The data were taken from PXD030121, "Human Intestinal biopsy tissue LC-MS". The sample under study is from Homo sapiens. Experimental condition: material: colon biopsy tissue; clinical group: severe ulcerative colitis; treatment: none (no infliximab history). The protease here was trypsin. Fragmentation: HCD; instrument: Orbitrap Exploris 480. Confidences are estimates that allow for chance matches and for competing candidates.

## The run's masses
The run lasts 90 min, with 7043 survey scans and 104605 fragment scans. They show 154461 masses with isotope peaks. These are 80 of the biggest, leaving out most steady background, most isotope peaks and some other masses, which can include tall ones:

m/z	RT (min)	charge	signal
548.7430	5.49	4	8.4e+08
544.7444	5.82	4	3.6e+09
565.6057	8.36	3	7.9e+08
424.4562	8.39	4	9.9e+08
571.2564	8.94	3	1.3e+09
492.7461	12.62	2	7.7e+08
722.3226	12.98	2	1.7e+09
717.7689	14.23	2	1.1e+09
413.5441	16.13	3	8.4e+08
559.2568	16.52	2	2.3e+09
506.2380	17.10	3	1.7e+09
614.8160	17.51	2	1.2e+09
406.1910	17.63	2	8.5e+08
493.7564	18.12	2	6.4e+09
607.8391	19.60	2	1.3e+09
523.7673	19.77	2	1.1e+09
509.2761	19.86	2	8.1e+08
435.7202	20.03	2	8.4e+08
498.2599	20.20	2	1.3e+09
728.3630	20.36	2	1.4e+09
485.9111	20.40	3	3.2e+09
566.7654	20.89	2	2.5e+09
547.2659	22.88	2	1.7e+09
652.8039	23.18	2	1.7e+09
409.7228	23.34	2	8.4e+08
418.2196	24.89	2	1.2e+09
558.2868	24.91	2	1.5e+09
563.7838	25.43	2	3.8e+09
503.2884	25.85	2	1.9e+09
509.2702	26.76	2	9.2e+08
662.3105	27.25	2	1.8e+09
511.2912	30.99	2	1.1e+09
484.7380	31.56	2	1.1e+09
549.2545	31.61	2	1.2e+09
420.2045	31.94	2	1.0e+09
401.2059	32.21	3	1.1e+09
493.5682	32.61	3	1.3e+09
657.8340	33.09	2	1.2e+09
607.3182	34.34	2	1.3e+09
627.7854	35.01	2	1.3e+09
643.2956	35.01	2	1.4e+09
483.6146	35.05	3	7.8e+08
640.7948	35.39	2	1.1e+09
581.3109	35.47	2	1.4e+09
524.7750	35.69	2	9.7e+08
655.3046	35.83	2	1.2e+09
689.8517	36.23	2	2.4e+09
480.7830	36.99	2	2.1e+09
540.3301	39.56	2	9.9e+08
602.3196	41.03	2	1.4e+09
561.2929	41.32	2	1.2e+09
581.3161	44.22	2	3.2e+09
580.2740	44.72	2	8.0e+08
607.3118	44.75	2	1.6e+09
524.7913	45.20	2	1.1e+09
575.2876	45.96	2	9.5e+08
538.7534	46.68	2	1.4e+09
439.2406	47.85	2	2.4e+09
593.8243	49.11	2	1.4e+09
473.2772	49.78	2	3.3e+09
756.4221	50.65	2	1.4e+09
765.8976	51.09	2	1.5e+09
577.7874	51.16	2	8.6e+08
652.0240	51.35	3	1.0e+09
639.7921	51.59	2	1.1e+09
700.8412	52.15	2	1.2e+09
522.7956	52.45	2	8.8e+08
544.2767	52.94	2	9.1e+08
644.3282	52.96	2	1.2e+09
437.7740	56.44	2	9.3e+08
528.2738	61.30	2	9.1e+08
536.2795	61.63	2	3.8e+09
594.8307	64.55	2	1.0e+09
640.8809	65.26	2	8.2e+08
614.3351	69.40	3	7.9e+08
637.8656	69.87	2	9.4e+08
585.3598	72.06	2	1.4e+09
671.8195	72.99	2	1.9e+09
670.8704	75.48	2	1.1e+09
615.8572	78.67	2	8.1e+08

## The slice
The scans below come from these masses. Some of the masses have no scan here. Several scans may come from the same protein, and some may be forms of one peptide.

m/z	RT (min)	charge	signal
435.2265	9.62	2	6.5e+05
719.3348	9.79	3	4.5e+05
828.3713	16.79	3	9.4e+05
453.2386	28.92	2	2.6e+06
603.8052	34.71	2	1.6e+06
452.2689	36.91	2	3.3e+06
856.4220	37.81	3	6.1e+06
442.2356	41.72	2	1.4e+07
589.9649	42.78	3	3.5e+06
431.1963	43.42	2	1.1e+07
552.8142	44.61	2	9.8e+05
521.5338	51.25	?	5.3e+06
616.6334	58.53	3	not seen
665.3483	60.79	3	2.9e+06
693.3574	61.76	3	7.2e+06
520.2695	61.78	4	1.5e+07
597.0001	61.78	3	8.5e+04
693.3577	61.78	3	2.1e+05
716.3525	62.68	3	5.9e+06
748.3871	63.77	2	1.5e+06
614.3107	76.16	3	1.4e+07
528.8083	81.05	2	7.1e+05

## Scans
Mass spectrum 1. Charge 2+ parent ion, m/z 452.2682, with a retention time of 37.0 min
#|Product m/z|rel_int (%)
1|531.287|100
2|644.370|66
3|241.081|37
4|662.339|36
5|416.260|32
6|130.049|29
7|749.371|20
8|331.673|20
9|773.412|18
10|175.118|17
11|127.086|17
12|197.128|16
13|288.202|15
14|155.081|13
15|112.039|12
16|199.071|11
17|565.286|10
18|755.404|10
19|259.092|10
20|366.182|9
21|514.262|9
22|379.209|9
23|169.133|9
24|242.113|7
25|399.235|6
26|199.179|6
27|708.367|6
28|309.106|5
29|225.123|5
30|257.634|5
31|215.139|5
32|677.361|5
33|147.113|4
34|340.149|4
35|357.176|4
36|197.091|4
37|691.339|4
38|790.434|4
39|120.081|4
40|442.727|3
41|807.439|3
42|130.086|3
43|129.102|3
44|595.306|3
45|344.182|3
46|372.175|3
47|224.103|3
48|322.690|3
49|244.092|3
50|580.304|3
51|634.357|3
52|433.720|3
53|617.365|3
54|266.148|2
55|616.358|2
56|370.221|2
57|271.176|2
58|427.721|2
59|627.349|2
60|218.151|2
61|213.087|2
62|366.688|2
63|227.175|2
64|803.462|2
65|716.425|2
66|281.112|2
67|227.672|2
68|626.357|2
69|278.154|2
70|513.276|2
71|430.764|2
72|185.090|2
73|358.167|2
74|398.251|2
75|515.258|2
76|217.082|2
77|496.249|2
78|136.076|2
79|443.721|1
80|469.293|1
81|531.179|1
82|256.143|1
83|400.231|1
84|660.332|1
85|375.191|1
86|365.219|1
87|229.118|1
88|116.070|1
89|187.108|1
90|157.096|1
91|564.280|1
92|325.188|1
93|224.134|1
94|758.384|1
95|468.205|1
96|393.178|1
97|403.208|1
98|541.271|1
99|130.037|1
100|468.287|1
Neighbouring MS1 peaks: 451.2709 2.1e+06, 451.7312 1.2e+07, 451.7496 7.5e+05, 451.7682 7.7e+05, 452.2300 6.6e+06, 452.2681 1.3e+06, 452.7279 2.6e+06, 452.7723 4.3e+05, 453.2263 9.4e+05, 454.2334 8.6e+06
Best match: LLLK[Carbamyl]DMK
Confidence in the match: 40%
Other contenders: another sequence or form 60%
Fragment assignments:
y1-H2O+: 129.102
y1-NH3+: 130.086
y1+: 147.113
a2+: 199.179
b2+: 227.175
y2+: 278.154
y3+: 393.178
y4+: 564.280
y5-NH3+: 660.332
y5+: 677.361
y6-NH3+: 773.412
y6+: 790.434

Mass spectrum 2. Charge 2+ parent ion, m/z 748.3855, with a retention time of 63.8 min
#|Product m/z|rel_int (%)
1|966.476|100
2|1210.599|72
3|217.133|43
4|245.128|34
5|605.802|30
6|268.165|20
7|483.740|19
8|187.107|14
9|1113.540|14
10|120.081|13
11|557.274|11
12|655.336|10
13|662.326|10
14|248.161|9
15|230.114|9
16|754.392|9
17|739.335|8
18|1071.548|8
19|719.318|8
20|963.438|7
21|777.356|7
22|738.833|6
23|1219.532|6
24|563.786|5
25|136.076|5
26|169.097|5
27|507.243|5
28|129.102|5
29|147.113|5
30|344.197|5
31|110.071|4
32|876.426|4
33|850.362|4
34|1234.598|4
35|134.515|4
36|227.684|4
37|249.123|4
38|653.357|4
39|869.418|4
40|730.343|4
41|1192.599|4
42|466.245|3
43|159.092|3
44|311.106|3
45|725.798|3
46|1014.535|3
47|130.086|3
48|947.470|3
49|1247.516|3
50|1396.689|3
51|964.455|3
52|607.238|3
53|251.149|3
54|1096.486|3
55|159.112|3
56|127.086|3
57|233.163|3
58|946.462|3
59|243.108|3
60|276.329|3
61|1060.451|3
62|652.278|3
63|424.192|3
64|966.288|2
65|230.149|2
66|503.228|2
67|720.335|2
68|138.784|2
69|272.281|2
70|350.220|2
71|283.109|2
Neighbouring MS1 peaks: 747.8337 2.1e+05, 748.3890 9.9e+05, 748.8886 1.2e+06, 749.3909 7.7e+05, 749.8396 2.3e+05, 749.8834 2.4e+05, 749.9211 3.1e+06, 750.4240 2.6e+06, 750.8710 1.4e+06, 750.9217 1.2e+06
Best match: VSVPFPDTYEITK
Confidence in the match: 99%
Fragment assignments:
Imm-F: 120.081
y1-H2O+: 129.102
y1-NH3+: 130.086
Imm-Y: 136.076
y1+: 147.113
a2+: 159.112
b2-H2O+: 169.097
b2+: 187.107
internal PF-CO: 217.133
y2-H2O+: 230.149
internal PF: 245.128
y2+: 248.161
b3-H2O+: 268.165
internal VPF: 344.197
y8++: 483.740
internal TYEI: 507.243
y9++: 557.274
y10++: 605.802
y5+: 653.357
y11++: 655.336
internal PDTYEI: 719.318
y6+: 754.392
y7+: 869.418
y8+: 966.476
y9+: 1113.540
y10-H2O+: 1192.599
y10+: 1210.599
y12+: 1396.689

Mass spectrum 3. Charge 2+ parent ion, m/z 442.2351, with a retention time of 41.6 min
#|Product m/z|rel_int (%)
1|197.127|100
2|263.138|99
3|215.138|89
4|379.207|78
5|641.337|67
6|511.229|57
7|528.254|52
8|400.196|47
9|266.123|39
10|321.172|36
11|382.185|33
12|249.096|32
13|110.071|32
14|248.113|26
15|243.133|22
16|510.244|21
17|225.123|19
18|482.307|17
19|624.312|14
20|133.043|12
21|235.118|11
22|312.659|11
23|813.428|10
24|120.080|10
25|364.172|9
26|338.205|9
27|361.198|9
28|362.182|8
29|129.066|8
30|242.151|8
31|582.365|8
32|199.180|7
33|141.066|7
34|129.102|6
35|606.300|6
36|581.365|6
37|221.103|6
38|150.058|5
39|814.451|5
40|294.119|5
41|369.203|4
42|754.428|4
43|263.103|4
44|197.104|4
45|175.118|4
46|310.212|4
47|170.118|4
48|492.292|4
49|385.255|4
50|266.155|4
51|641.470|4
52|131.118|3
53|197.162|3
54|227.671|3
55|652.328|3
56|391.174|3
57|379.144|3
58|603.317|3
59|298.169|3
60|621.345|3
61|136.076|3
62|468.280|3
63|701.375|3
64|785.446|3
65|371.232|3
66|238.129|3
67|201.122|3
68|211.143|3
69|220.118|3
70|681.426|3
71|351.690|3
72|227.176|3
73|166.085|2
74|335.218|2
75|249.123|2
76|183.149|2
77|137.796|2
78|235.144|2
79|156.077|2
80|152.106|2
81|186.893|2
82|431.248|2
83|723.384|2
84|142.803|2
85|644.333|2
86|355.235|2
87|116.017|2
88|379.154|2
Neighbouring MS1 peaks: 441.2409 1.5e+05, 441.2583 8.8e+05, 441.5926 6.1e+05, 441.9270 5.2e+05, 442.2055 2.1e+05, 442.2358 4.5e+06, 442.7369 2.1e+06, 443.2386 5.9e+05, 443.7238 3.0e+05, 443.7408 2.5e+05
Best match: ELLQHPF
Confidence in the match: 99%
Fragment assignments:
Imm-H: 110.071
Imm-F: 120.080
y1+: 166.085
internal LL-CO: 199.180
a2+: 215.138
b2-H2O+: 225.123
internal LL: 227.176
internal HP: 235.118
internal QH-CO: 238.129
b2+: 243.133
y2+: 263.138
internal QH: 266.123
y5-NH3++: 312.659
y5++: 321.172
b3-H2O+: 338.205
internal LLQ: 355.235
y6-NH3++: 369.203
internal LQH: 379.207
y3-H2O+: 382.185
y3+: 400.196
internal LLQH: 492.292
y4-H2O+: 510.244
y4-NH3+: 511.229
y4+: 528.254
b5-H2O+: 603.317
y5-NH3+: 624.312
y5+: 641.337
y6+: 754.428

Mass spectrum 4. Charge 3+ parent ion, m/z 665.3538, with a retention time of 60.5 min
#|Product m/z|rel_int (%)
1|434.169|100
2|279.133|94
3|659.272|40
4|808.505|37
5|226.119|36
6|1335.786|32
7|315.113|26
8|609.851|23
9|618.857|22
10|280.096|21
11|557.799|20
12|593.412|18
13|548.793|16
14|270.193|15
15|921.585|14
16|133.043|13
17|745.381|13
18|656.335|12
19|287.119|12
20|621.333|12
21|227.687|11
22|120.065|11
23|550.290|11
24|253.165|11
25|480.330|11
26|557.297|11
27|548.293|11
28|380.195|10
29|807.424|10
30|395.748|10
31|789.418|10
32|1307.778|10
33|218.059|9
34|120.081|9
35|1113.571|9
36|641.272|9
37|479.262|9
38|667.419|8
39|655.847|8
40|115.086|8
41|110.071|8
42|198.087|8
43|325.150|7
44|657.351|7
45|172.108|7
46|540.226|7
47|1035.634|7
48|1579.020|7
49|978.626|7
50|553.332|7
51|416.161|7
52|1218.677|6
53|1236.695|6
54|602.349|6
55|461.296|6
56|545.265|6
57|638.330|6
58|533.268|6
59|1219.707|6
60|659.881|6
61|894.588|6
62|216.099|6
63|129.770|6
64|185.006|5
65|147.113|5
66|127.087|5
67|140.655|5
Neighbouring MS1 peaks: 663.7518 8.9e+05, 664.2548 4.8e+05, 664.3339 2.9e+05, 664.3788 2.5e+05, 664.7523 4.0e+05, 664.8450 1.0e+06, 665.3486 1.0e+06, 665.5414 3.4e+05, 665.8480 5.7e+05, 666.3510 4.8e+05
Best match: LRPLLSQLGGNSVPQPGC[Carbamidomethyl]T
Confidence in the match: 99%
Fragment assignments:
y1+: 120.065
b2-NH3++: 127.087
Imm-C(cam): 133.043
internal SQ-H2O: 198.087
internal SQ: 216.099
internal GC[Carbamidomethyl]: 218.059
internal PQ: 226.119
b2-NH3+: 253.165
b2+: 270.193
y2+: 280.096
internal PGC[Carbamidomethyl]: 315.113
internal PQPG: 380.195
b7-H2O++: 395.748
y4-H2O+: 416.161
y4+: 434.169
b8++: 461.296
b4+: 480.330
internal PQPGC[Carbamidomethyl]: 540.226
b5+: 593.412
b12-H2O++: 609.851
b12++: 618.857
y6-H2O+: 641.272
y6+: 659.272
b13-NH3++: 659.881
b7+: 808.505
b8+: 921.585
b10+: 1035.634
b12-H2O+: 1218.677
b12+: 1236.695
a13+: 1307.778
b13+: 1335.786

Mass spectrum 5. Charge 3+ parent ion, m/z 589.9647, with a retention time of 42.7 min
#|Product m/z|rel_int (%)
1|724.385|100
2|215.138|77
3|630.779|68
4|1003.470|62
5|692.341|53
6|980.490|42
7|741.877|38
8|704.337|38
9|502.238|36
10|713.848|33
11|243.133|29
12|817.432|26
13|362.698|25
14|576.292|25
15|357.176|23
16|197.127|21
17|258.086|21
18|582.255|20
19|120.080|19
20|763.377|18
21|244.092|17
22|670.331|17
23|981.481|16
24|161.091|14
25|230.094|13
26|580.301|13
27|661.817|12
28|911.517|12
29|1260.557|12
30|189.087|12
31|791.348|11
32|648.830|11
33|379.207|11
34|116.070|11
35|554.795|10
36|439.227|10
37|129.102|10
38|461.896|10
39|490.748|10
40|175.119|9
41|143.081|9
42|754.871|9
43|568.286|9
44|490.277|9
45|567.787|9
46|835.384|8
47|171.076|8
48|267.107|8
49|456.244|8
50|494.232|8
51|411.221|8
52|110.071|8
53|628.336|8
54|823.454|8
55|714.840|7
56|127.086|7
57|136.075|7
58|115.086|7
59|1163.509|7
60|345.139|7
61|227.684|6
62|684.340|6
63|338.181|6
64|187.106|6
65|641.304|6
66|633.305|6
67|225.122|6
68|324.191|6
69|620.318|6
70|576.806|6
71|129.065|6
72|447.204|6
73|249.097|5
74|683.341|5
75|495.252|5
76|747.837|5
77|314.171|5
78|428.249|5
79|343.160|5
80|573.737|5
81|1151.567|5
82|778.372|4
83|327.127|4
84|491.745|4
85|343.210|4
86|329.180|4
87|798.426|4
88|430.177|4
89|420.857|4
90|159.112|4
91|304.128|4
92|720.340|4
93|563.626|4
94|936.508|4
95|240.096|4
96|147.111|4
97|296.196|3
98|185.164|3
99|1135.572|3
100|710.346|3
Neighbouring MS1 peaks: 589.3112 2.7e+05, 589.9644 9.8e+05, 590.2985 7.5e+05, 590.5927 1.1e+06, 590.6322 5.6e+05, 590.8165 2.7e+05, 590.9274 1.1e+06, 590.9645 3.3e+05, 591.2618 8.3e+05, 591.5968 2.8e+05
Best match: none found

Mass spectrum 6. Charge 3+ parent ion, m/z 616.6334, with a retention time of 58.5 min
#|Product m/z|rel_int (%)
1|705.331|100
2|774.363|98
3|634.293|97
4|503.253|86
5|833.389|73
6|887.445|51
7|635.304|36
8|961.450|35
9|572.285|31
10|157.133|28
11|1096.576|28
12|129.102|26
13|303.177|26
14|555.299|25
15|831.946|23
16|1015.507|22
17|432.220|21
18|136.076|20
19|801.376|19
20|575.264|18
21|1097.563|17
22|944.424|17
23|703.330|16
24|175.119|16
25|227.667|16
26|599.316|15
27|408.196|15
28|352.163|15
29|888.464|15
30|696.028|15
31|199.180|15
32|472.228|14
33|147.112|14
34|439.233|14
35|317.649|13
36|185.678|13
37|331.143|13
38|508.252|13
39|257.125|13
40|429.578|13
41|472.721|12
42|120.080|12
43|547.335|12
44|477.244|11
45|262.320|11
Best match: KEWMQALQQAMAEQR
Confidence in the match: 99%
Fragment assignments:
y1+: 175.119
internal QQ: 257.125
y2+: 303.177
y5++: 317.649
internal MQA: 331.143
b5++: 352.163
y7-H2O++: 408.196
y3+: 432.220
y8-H2O++: 472.228
y8-NH3++: 472.721
y4+: 503.253
b8++: 508.252
b9++: 572.285
b4+: 575.264
y5+: 634.293
b5+: 703.330
y6+: 705.331
b6+: 774.363
y7+: 833.389
b7+: 887.445
y8-NH3+: 944.424
y8+: 961.450
b8+: 1015.507

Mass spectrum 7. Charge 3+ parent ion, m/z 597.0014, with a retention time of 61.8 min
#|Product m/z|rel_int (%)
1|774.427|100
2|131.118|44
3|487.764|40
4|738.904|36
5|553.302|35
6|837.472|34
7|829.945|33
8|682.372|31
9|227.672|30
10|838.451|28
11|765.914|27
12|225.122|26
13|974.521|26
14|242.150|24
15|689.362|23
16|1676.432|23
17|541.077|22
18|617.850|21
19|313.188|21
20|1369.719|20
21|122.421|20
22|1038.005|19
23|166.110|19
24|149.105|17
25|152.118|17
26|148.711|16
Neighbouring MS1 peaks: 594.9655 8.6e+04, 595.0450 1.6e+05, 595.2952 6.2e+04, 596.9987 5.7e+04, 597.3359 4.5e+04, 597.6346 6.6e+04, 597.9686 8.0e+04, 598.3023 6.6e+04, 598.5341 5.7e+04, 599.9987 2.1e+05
Best match: LQALEFLHANQVIHR
Confidence in the match: 99%
Fragment assignments:
b2-NH3+: 225.122
b2+: 242.150
b3+: 313.188
y8++: 487.764
y10++: 617.850
y11++: 682.372
y12++: 738.904
y13-NH3++: 765.914
y13++: 774.427
y14-NH3++: 829.945
y7+: 837.472
y14++: 838.451
y8+: 974.521

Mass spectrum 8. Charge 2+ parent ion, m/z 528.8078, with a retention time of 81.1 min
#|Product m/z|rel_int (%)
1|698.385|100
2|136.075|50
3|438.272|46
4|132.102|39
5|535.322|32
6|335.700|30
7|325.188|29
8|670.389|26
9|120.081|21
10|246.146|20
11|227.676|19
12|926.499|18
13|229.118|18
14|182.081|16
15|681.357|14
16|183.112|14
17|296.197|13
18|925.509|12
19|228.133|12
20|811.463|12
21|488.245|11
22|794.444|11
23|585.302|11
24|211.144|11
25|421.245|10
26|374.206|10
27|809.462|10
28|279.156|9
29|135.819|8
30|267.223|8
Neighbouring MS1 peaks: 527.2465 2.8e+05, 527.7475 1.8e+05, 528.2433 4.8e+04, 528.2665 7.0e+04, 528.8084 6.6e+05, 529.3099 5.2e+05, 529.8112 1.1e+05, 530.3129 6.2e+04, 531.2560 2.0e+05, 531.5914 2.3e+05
Best match: IPLNPYLNL
Confidence in the match: 95%
Fragment assignments:
y1+: 132.102
Imm-Y: 136.075
b2+: 211.144
y2-H2O+: 228.133
y2-NH3+: 229.118
y2+: 246.146
internal PLN: 325.188
internal PYL: 374.206
b4-NH3+: 421.245
b4+: 438.272
b5+: 535.322
internal PLNPY: 585.302
a6+: 670.389
b6-NH3+: 681.357
b6+: 698.385
b7-NH3+: 794.444
b7+: 811.463
b8+: 925.509
y8-NH3+: 926.499

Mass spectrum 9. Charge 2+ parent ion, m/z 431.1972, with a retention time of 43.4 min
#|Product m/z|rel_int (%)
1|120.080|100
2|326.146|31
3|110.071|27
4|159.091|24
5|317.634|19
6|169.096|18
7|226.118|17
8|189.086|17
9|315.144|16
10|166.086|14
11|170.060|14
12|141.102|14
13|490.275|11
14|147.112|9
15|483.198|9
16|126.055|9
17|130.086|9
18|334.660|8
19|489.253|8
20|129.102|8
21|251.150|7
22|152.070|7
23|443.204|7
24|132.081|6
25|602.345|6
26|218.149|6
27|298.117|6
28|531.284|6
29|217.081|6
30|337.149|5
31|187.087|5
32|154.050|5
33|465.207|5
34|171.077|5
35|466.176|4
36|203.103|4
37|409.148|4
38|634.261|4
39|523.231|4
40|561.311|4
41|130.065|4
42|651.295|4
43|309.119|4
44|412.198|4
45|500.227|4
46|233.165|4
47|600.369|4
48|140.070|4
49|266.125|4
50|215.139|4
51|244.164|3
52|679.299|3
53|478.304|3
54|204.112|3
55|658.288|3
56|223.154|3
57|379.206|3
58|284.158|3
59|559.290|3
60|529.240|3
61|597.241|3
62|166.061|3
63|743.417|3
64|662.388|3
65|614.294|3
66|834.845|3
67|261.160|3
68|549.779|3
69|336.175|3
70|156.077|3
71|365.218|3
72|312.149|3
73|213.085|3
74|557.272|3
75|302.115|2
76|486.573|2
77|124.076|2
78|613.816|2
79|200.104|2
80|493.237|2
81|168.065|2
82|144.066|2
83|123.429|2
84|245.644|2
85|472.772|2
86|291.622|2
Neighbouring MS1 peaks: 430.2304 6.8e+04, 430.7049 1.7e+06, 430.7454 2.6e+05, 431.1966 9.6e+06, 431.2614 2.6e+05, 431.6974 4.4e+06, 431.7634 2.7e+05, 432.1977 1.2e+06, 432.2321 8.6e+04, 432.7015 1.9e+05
Best match: unidentified

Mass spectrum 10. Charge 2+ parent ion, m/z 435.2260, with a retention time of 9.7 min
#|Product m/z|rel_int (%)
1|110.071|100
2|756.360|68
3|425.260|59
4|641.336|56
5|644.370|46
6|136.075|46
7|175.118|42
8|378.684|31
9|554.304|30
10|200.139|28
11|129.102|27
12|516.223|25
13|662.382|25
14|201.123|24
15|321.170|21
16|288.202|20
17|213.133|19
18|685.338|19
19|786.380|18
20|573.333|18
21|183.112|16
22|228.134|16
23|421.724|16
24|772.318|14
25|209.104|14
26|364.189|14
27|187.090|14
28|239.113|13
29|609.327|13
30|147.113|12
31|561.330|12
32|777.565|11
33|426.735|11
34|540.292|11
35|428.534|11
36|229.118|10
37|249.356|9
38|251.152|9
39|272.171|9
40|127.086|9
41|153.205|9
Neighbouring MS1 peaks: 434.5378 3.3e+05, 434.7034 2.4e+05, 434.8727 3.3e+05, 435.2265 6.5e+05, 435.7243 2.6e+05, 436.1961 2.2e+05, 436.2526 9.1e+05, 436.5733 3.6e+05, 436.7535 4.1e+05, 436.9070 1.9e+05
Best match: LDTDHLR
Confidence in the match: 99%
Fragment assignments:
Imm-H: 110.071
y1+: 175.118
a2+: 201.123
b2+: 229.118
y2+: 288.202
y5++: 321.170
y6++: 378.684
y3+: 425.260
y4+: 540.292
y5+: 641.336
y6+: 756.360

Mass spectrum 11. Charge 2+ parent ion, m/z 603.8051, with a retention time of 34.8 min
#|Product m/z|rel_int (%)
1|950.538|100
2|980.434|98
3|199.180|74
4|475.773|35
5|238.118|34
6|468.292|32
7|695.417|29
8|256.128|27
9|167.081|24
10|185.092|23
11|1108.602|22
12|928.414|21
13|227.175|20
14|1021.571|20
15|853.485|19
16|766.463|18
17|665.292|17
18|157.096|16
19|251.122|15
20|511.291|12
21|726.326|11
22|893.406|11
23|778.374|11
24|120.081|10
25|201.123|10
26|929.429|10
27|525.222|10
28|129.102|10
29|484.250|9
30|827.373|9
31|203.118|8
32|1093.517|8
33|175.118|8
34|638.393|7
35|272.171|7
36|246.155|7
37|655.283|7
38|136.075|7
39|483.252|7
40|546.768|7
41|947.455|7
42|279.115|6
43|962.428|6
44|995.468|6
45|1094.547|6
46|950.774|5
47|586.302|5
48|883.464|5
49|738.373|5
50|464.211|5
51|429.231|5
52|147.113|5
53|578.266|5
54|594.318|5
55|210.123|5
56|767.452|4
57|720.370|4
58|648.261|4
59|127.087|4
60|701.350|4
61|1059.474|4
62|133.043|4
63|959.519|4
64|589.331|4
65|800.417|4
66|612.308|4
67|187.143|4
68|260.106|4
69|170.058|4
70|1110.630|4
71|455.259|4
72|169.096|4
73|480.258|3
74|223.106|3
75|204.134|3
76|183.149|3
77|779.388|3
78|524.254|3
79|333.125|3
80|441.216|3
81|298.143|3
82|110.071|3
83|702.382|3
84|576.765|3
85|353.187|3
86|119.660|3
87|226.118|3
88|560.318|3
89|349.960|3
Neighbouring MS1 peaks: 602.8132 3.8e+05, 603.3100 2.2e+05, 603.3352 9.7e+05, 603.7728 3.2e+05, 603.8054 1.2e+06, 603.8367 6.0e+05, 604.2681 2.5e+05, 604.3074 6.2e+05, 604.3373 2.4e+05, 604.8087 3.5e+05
Best match: LISDLSNMEGK
Confidence in the match: 99%
Fragment assignments:
y1-H2O+: 129.102
y1+: 147.113
a2+: 199.180
y2+: 204.134
b2+: 227.175
internal SNM: 333.125
b4+: 429.231
y4+: 464.211
y5+: 578.266
y6-NH3+: 648.261
y6+: 665.292
y7+: 778.374
y8+: 893.406
y9-H2O+: 962.428
y9+: 980.434
y10+: 1093.517

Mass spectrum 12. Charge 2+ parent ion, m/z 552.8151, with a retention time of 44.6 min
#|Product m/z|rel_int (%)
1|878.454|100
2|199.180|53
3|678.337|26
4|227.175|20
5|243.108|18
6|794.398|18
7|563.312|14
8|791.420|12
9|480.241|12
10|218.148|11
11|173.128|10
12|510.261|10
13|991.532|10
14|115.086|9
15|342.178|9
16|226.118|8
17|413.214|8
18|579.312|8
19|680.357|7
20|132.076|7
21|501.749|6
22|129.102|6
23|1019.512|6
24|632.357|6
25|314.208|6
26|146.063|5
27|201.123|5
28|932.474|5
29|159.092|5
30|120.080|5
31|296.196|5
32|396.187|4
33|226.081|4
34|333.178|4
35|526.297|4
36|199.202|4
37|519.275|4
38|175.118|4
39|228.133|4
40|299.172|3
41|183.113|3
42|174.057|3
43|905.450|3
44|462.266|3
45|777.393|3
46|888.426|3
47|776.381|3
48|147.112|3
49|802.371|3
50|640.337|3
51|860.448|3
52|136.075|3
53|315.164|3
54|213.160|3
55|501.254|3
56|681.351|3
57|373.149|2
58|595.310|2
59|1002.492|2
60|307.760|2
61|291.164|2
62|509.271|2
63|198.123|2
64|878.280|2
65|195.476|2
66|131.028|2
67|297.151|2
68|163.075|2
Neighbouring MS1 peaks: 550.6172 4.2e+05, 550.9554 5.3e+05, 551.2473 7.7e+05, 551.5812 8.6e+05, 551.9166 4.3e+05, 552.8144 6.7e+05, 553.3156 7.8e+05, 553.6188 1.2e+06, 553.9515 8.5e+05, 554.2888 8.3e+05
Best match: IISIDTSSLR
Confidence in the match: 99%
Fragment assignments:
internal IS-CO: 173.128
y1+: 175.118
internal IS-H2O: 183.113
a2+: 199.180
internal IS: 201.123
b2+: 227.175
b3-H2O+: 296.196
b3+: 314.208
y4+: 462.266
y5+: 563.312
y6+: 678.337
y7+: 791.420
y8-H2O+: 860.448
y8+: 878.454
y9+: 991.532
Looks chimeric with: NQVALNPQNTVFDAK, charge 3, m/z 553.62; its peaks: y1+ 147.112, y2+ 218.148, b2+ 243.108, y3+ 333.178, b3+ 342.178, b4+ 413.214, y4+ 480.241, b5+ 526.297, y5+ 579.312, b6+ 640.337, y6+ 680.357, y7+ 794.398, y9+ 1019.512

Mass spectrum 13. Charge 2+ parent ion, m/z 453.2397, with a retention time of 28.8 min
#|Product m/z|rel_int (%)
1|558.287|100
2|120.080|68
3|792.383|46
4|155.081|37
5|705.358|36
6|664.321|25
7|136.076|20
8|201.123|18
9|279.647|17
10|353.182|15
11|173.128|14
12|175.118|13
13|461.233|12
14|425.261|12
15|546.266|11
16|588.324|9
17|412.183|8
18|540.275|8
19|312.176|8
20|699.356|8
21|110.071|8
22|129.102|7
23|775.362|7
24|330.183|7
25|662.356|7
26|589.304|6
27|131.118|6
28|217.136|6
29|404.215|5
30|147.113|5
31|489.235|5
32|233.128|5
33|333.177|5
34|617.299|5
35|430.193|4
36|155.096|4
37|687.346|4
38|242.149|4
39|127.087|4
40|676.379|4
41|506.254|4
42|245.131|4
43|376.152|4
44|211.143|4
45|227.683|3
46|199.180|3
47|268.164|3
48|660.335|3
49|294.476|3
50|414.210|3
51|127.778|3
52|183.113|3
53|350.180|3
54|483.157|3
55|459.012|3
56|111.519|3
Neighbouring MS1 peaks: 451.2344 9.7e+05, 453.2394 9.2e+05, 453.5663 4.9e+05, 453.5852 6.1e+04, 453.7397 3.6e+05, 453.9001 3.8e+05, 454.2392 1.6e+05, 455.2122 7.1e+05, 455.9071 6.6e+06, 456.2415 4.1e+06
Best match: LSFPGAGEK
Confidence in the match: 99%
Fragment assignments:
Imm-F: 120.080
internal PG-CO: 127.087
y1-H2O+: 129.102
y1+: 147.113
internal PG: 155.081
a2+: 173.128
b2-H2O+: 183.113
b2+: 201.123
y6++: 279.647
b3-H2O+: 330.183
y3+: 333.177
y7++: 353.182
y4+: 404.215
internal PGAGE: 412.183
y5+: 461.233
y6-H2O+: 540.275
y6+: 558.287
y7-H2O+: 687.346
y7+: 705.358
y8-NH3+: 775.362
y8+: 792.383

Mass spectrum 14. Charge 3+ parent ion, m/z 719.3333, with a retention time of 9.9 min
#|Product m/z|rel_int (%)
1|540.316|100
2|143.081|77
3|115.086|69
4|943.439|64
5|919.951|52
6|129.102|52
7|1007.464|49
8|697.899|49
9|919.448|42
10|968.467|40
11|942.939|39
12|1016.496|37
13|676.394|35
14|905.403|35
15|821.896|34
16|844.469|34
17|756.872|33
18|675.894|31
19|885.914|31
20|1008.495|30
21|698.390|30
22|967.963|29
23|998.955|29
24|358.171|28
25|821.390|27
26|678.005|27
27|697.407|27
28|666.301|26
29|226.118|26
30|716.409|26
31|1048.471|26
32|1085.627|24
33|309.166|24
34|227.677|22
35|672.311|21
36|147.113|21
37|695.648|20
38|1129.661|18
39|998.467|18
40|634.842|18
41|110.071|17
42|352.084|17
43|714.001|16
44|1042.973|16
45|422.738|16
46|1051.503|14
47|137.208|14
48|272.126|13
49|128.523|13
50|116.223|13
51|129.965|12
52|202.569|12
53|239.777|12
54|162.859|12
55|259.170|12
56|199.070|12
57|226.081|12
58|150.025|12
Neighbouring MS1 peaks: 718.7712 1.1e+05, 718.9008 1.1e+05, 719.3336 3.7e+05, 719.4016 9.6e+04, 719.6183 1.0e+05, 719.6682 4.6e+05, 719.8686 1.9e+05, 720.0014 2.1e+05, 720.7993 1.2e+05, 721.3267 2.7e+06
Best match: AAENEEDEHSVNYKPPAQK
Confidence in the match: 99%
Fragment assignments:
Imm-H: 110.071
a2+: 115.086
y1-H2O+: 129.102
b2+: 143.081
y1+: 147.113
b3+: 272.126
y5+: 540.316
y11++: 634.842
y13++: 756.872
y14++: 821.390
y14++ 13C: 821.896
y15++: 885.914
y16++: 942.939
y16++ 13C: 943.439
y17-H2O++: 998.467
y17-NH3++: 998.955
y17++: 1007.464
y18++: 1042.973

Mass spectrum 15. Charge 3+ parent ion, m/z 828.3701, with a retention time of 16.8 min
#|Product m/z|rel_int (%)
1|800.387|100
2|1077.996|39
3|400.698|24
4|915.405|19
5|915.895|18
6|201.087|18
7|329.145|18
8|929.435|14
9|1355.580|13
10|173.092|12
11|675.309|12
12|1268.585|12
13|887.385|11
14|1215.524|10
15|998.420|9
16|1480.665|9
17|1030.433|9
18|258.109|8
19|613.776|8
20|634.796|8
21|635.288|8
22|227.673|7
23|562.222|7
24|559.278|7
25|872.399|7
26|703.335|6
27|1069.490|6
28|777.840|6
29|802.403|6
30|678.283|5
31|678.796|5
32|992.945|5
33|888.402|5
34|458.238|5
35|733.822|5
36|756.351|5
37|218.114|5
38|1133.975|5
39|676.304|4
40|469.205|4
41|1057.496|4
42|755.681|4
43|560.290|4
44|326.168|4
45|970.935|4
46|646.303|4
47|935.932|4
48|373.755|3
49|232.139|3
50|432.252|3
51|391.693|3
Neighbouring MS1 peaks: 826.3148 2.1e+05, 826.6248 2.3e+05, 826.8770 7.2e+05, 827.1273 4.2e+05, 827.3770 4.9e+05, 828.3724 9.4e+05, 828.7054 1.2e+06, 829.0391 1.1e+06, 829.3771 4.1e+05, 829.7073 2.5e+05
Best match: AEQPVEPHDPDPNQEPGSTPEGR
Confidence in the match: 99%
Fragment assignments:
a2+: 173.092
b2+: 201.087
y2+: 232.139
internal EQ: 258.109
internal PVE: 326.168
b3+: 329.145
y8-H2O++: 391.693
y8++: 400.698
y4+: 458.238
internal PNQE: 469.205
y5+: 559.278
internal PHDPD: 562.222
y12++: 634.796
internal PVEPHD: 675.309
y7+: 703.335
b14++: 777.840
y8+: 800.387
y17++: 915.405
y9+: 929.435
y10+: 1057.496
y20++: 1077.996
b11+: 1215.524
y12+: 1268.585
y14+: 1480.665

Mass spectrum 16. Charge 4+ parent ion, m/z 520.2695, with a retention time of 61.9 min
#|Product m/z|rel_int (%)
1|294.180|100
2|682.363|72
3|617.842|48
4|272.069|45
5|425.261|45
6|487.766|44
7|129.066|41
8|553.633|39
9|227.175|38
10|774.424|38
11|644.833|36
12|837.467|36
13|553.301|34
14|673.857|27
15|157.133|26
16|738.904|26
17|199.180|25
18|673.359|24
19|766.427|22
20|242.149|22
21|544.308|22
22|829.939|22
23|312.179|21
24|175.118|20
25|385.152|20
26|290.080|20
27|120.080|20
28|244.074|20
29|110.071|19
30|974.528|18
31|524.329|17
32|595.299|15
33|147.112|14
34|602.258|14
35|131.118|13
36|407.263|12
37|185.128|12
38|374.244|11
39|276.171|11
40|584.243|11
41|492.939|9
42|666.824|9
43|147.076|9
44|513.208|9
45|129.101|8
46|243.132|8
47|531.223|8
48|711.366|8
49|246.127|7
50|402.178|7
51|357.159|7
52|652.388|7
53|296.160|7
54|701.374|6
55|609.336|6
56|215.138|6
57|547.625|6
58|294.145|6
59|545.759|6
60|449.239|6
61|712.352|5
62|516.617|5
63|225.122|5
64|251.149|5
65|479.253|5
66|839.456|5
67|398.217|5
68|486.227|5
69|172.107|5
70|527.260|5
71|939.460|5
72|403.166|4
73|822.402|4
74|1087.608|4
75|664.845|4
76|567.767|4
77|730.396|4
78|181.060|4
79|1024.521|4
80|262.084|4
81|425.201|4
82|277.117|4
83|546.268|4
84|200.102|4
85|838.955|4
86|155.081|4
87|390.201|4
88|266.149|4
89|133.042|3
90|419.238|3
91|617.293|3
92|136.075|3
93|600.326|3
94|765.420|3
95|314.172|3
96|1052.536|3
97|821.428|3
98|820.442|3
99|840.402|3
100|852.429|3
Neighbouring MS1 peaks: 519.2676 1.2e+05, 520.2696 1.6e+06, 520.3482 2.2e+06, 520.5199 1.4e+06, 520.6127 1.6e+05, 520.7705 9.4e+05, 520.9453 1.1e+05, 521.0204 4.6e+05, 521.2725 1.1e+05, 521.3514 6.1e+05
Relative to scan 7, the neutral mass is about 289.07 Da heavier. The two peak together, so the shorter may have broken off the longer in the ion source. The peaks in common include that scan's y7+, y8+, y8++, y10++, y11++, y12++ and y13++. Shifted by that mass: scan 7's b2+ to 531.223 (b4+ here), b3+ to 602.258 (b5+ here).
Best match: EC[Carbamidomethyl]LQALEFLHANQVIHR
Confidence in the match: 99%
Fragment assignments:
Imm-H: 110.071
Imm-F: 120.080
Imm-C(cam): 133.042
internal AL-CO: 157.133
internal QA-CO: 172.107
y1+: 175.118
internal AL: 185.128
internal QA: 200.102
internal LE-CO: 215.138
internal LE-H2O: 225.122
internal LQ: 242.149
internal LE: 243.132
internal LH: 251.149
a2+: 262.084
b2-H2O+: 272.069
internal EF: 277.117
b2+: 290.080
internal ALE-H2O: 296.160
y2+: 312.179
internal ALE: 314.172
b3-H2O+: 385.152
internal LEF: 390.201
internal FLH: 398.217
internal C[Carbamidomethyl]LQ: 402.178
b3+: 403.166
y7++: 419.238
y3+: 425.261
y8-NH3++: 479.253
y8++: 487.766
y12+++: 492.939
b4-H2O+: 513.208
y13+++: 516.617
y4+: 524.329
internal EFLH: 527.260
b4+: 531.223
y9++: 544.308
b5-H2O+: 584.243
b5+: 602.258
y10++: 617.842
y5+: 652.388
y11-H2O++: 673.359
y11-NH3++: 673.857
y11++: 682.363
y12-NH3++: 730.396
y12++: 738.904
y13-H2O++: 765.420
y6+: 766.427
y13++: 774.424
y7-NH3+: 820.442
y14-NH3++: 829.939
y7+: 837.467
y8+: 974.528
y9+: 1087.608

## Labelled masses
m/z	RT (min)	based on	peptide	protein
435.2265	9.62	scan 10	LDTDHLR	ARAP1
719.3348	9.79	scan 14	AAENEEDEHSVNYKPPAQK	ARHGDIA
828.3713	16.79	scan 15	AEQPVEPHDPDPNQEPGSTPEGR	RAB44
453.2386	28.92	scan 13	LSFPGAGEK	RAB44
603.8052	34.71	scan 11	LISDLSNMEGK	NRDC
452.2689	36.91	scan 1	LLLK[Carbamyl]DMK (only a guess)	SPCS3, if the peptide is right
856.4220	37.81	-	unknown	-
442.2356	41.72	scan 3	ELLQHPF	PAK2 (or a close relative)
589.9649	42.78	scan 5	unknown	-
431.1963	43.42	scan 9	unknown	-
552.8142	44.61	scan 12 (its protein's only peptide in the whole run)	IISIDTSSLR	NCOA1 (rests on one peptide)
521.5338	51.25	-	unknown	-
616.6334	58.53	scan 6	KEWMQALQQAMAEQR	ARAP1
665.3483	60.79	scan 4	LRPLLSQLGGNSVPQPGC[Carbamidomethyl]T	ARHGEF1
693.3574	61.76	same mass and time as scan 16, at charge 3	EC[Carbamidomethyl]LQALEFLHANQVIHR	PAK2
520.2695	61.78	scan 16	EC[Carbamidomethyl]LQALEFLHANQVIHR	PAK2
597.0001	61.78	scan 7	LQALEFLHANQVIHR	PAK2
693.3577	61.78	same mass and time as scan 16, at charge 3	EC[Carbamidomethyl]LQALEFLHANQVIHR	PAK2
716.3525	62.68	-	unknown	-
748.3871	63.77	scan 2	VSVPFPDTYEITK	SPCS3
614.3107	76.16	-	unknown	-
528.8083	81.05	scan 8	IPLNPYLNL	RAVER1

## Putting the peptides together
- Scans 3, 7 and 16: 3 peptides of Serine/threonine-protein kinase PAK 2 (PAK2, Q13177). These scans cover residues 351-367 and 493-499 of its 524 residues. 1 of the peptides could also come from a close relative.
- Scans 6 and 10: 2 peptides of Arf-GAP with Rho-GAP domain, ANK repeat and PH domain-containing protein 1 (ARAP1, Q96P48). These scans cover residues 352-358 and 408-422 of its 1450 residues.
- Scans 13 and 15: 2 peptides of Ras-related protein Rab-44 (RAB44, Q7Z6P3). These scans cover residues 338-346 and 457-479 of its 1021 residues.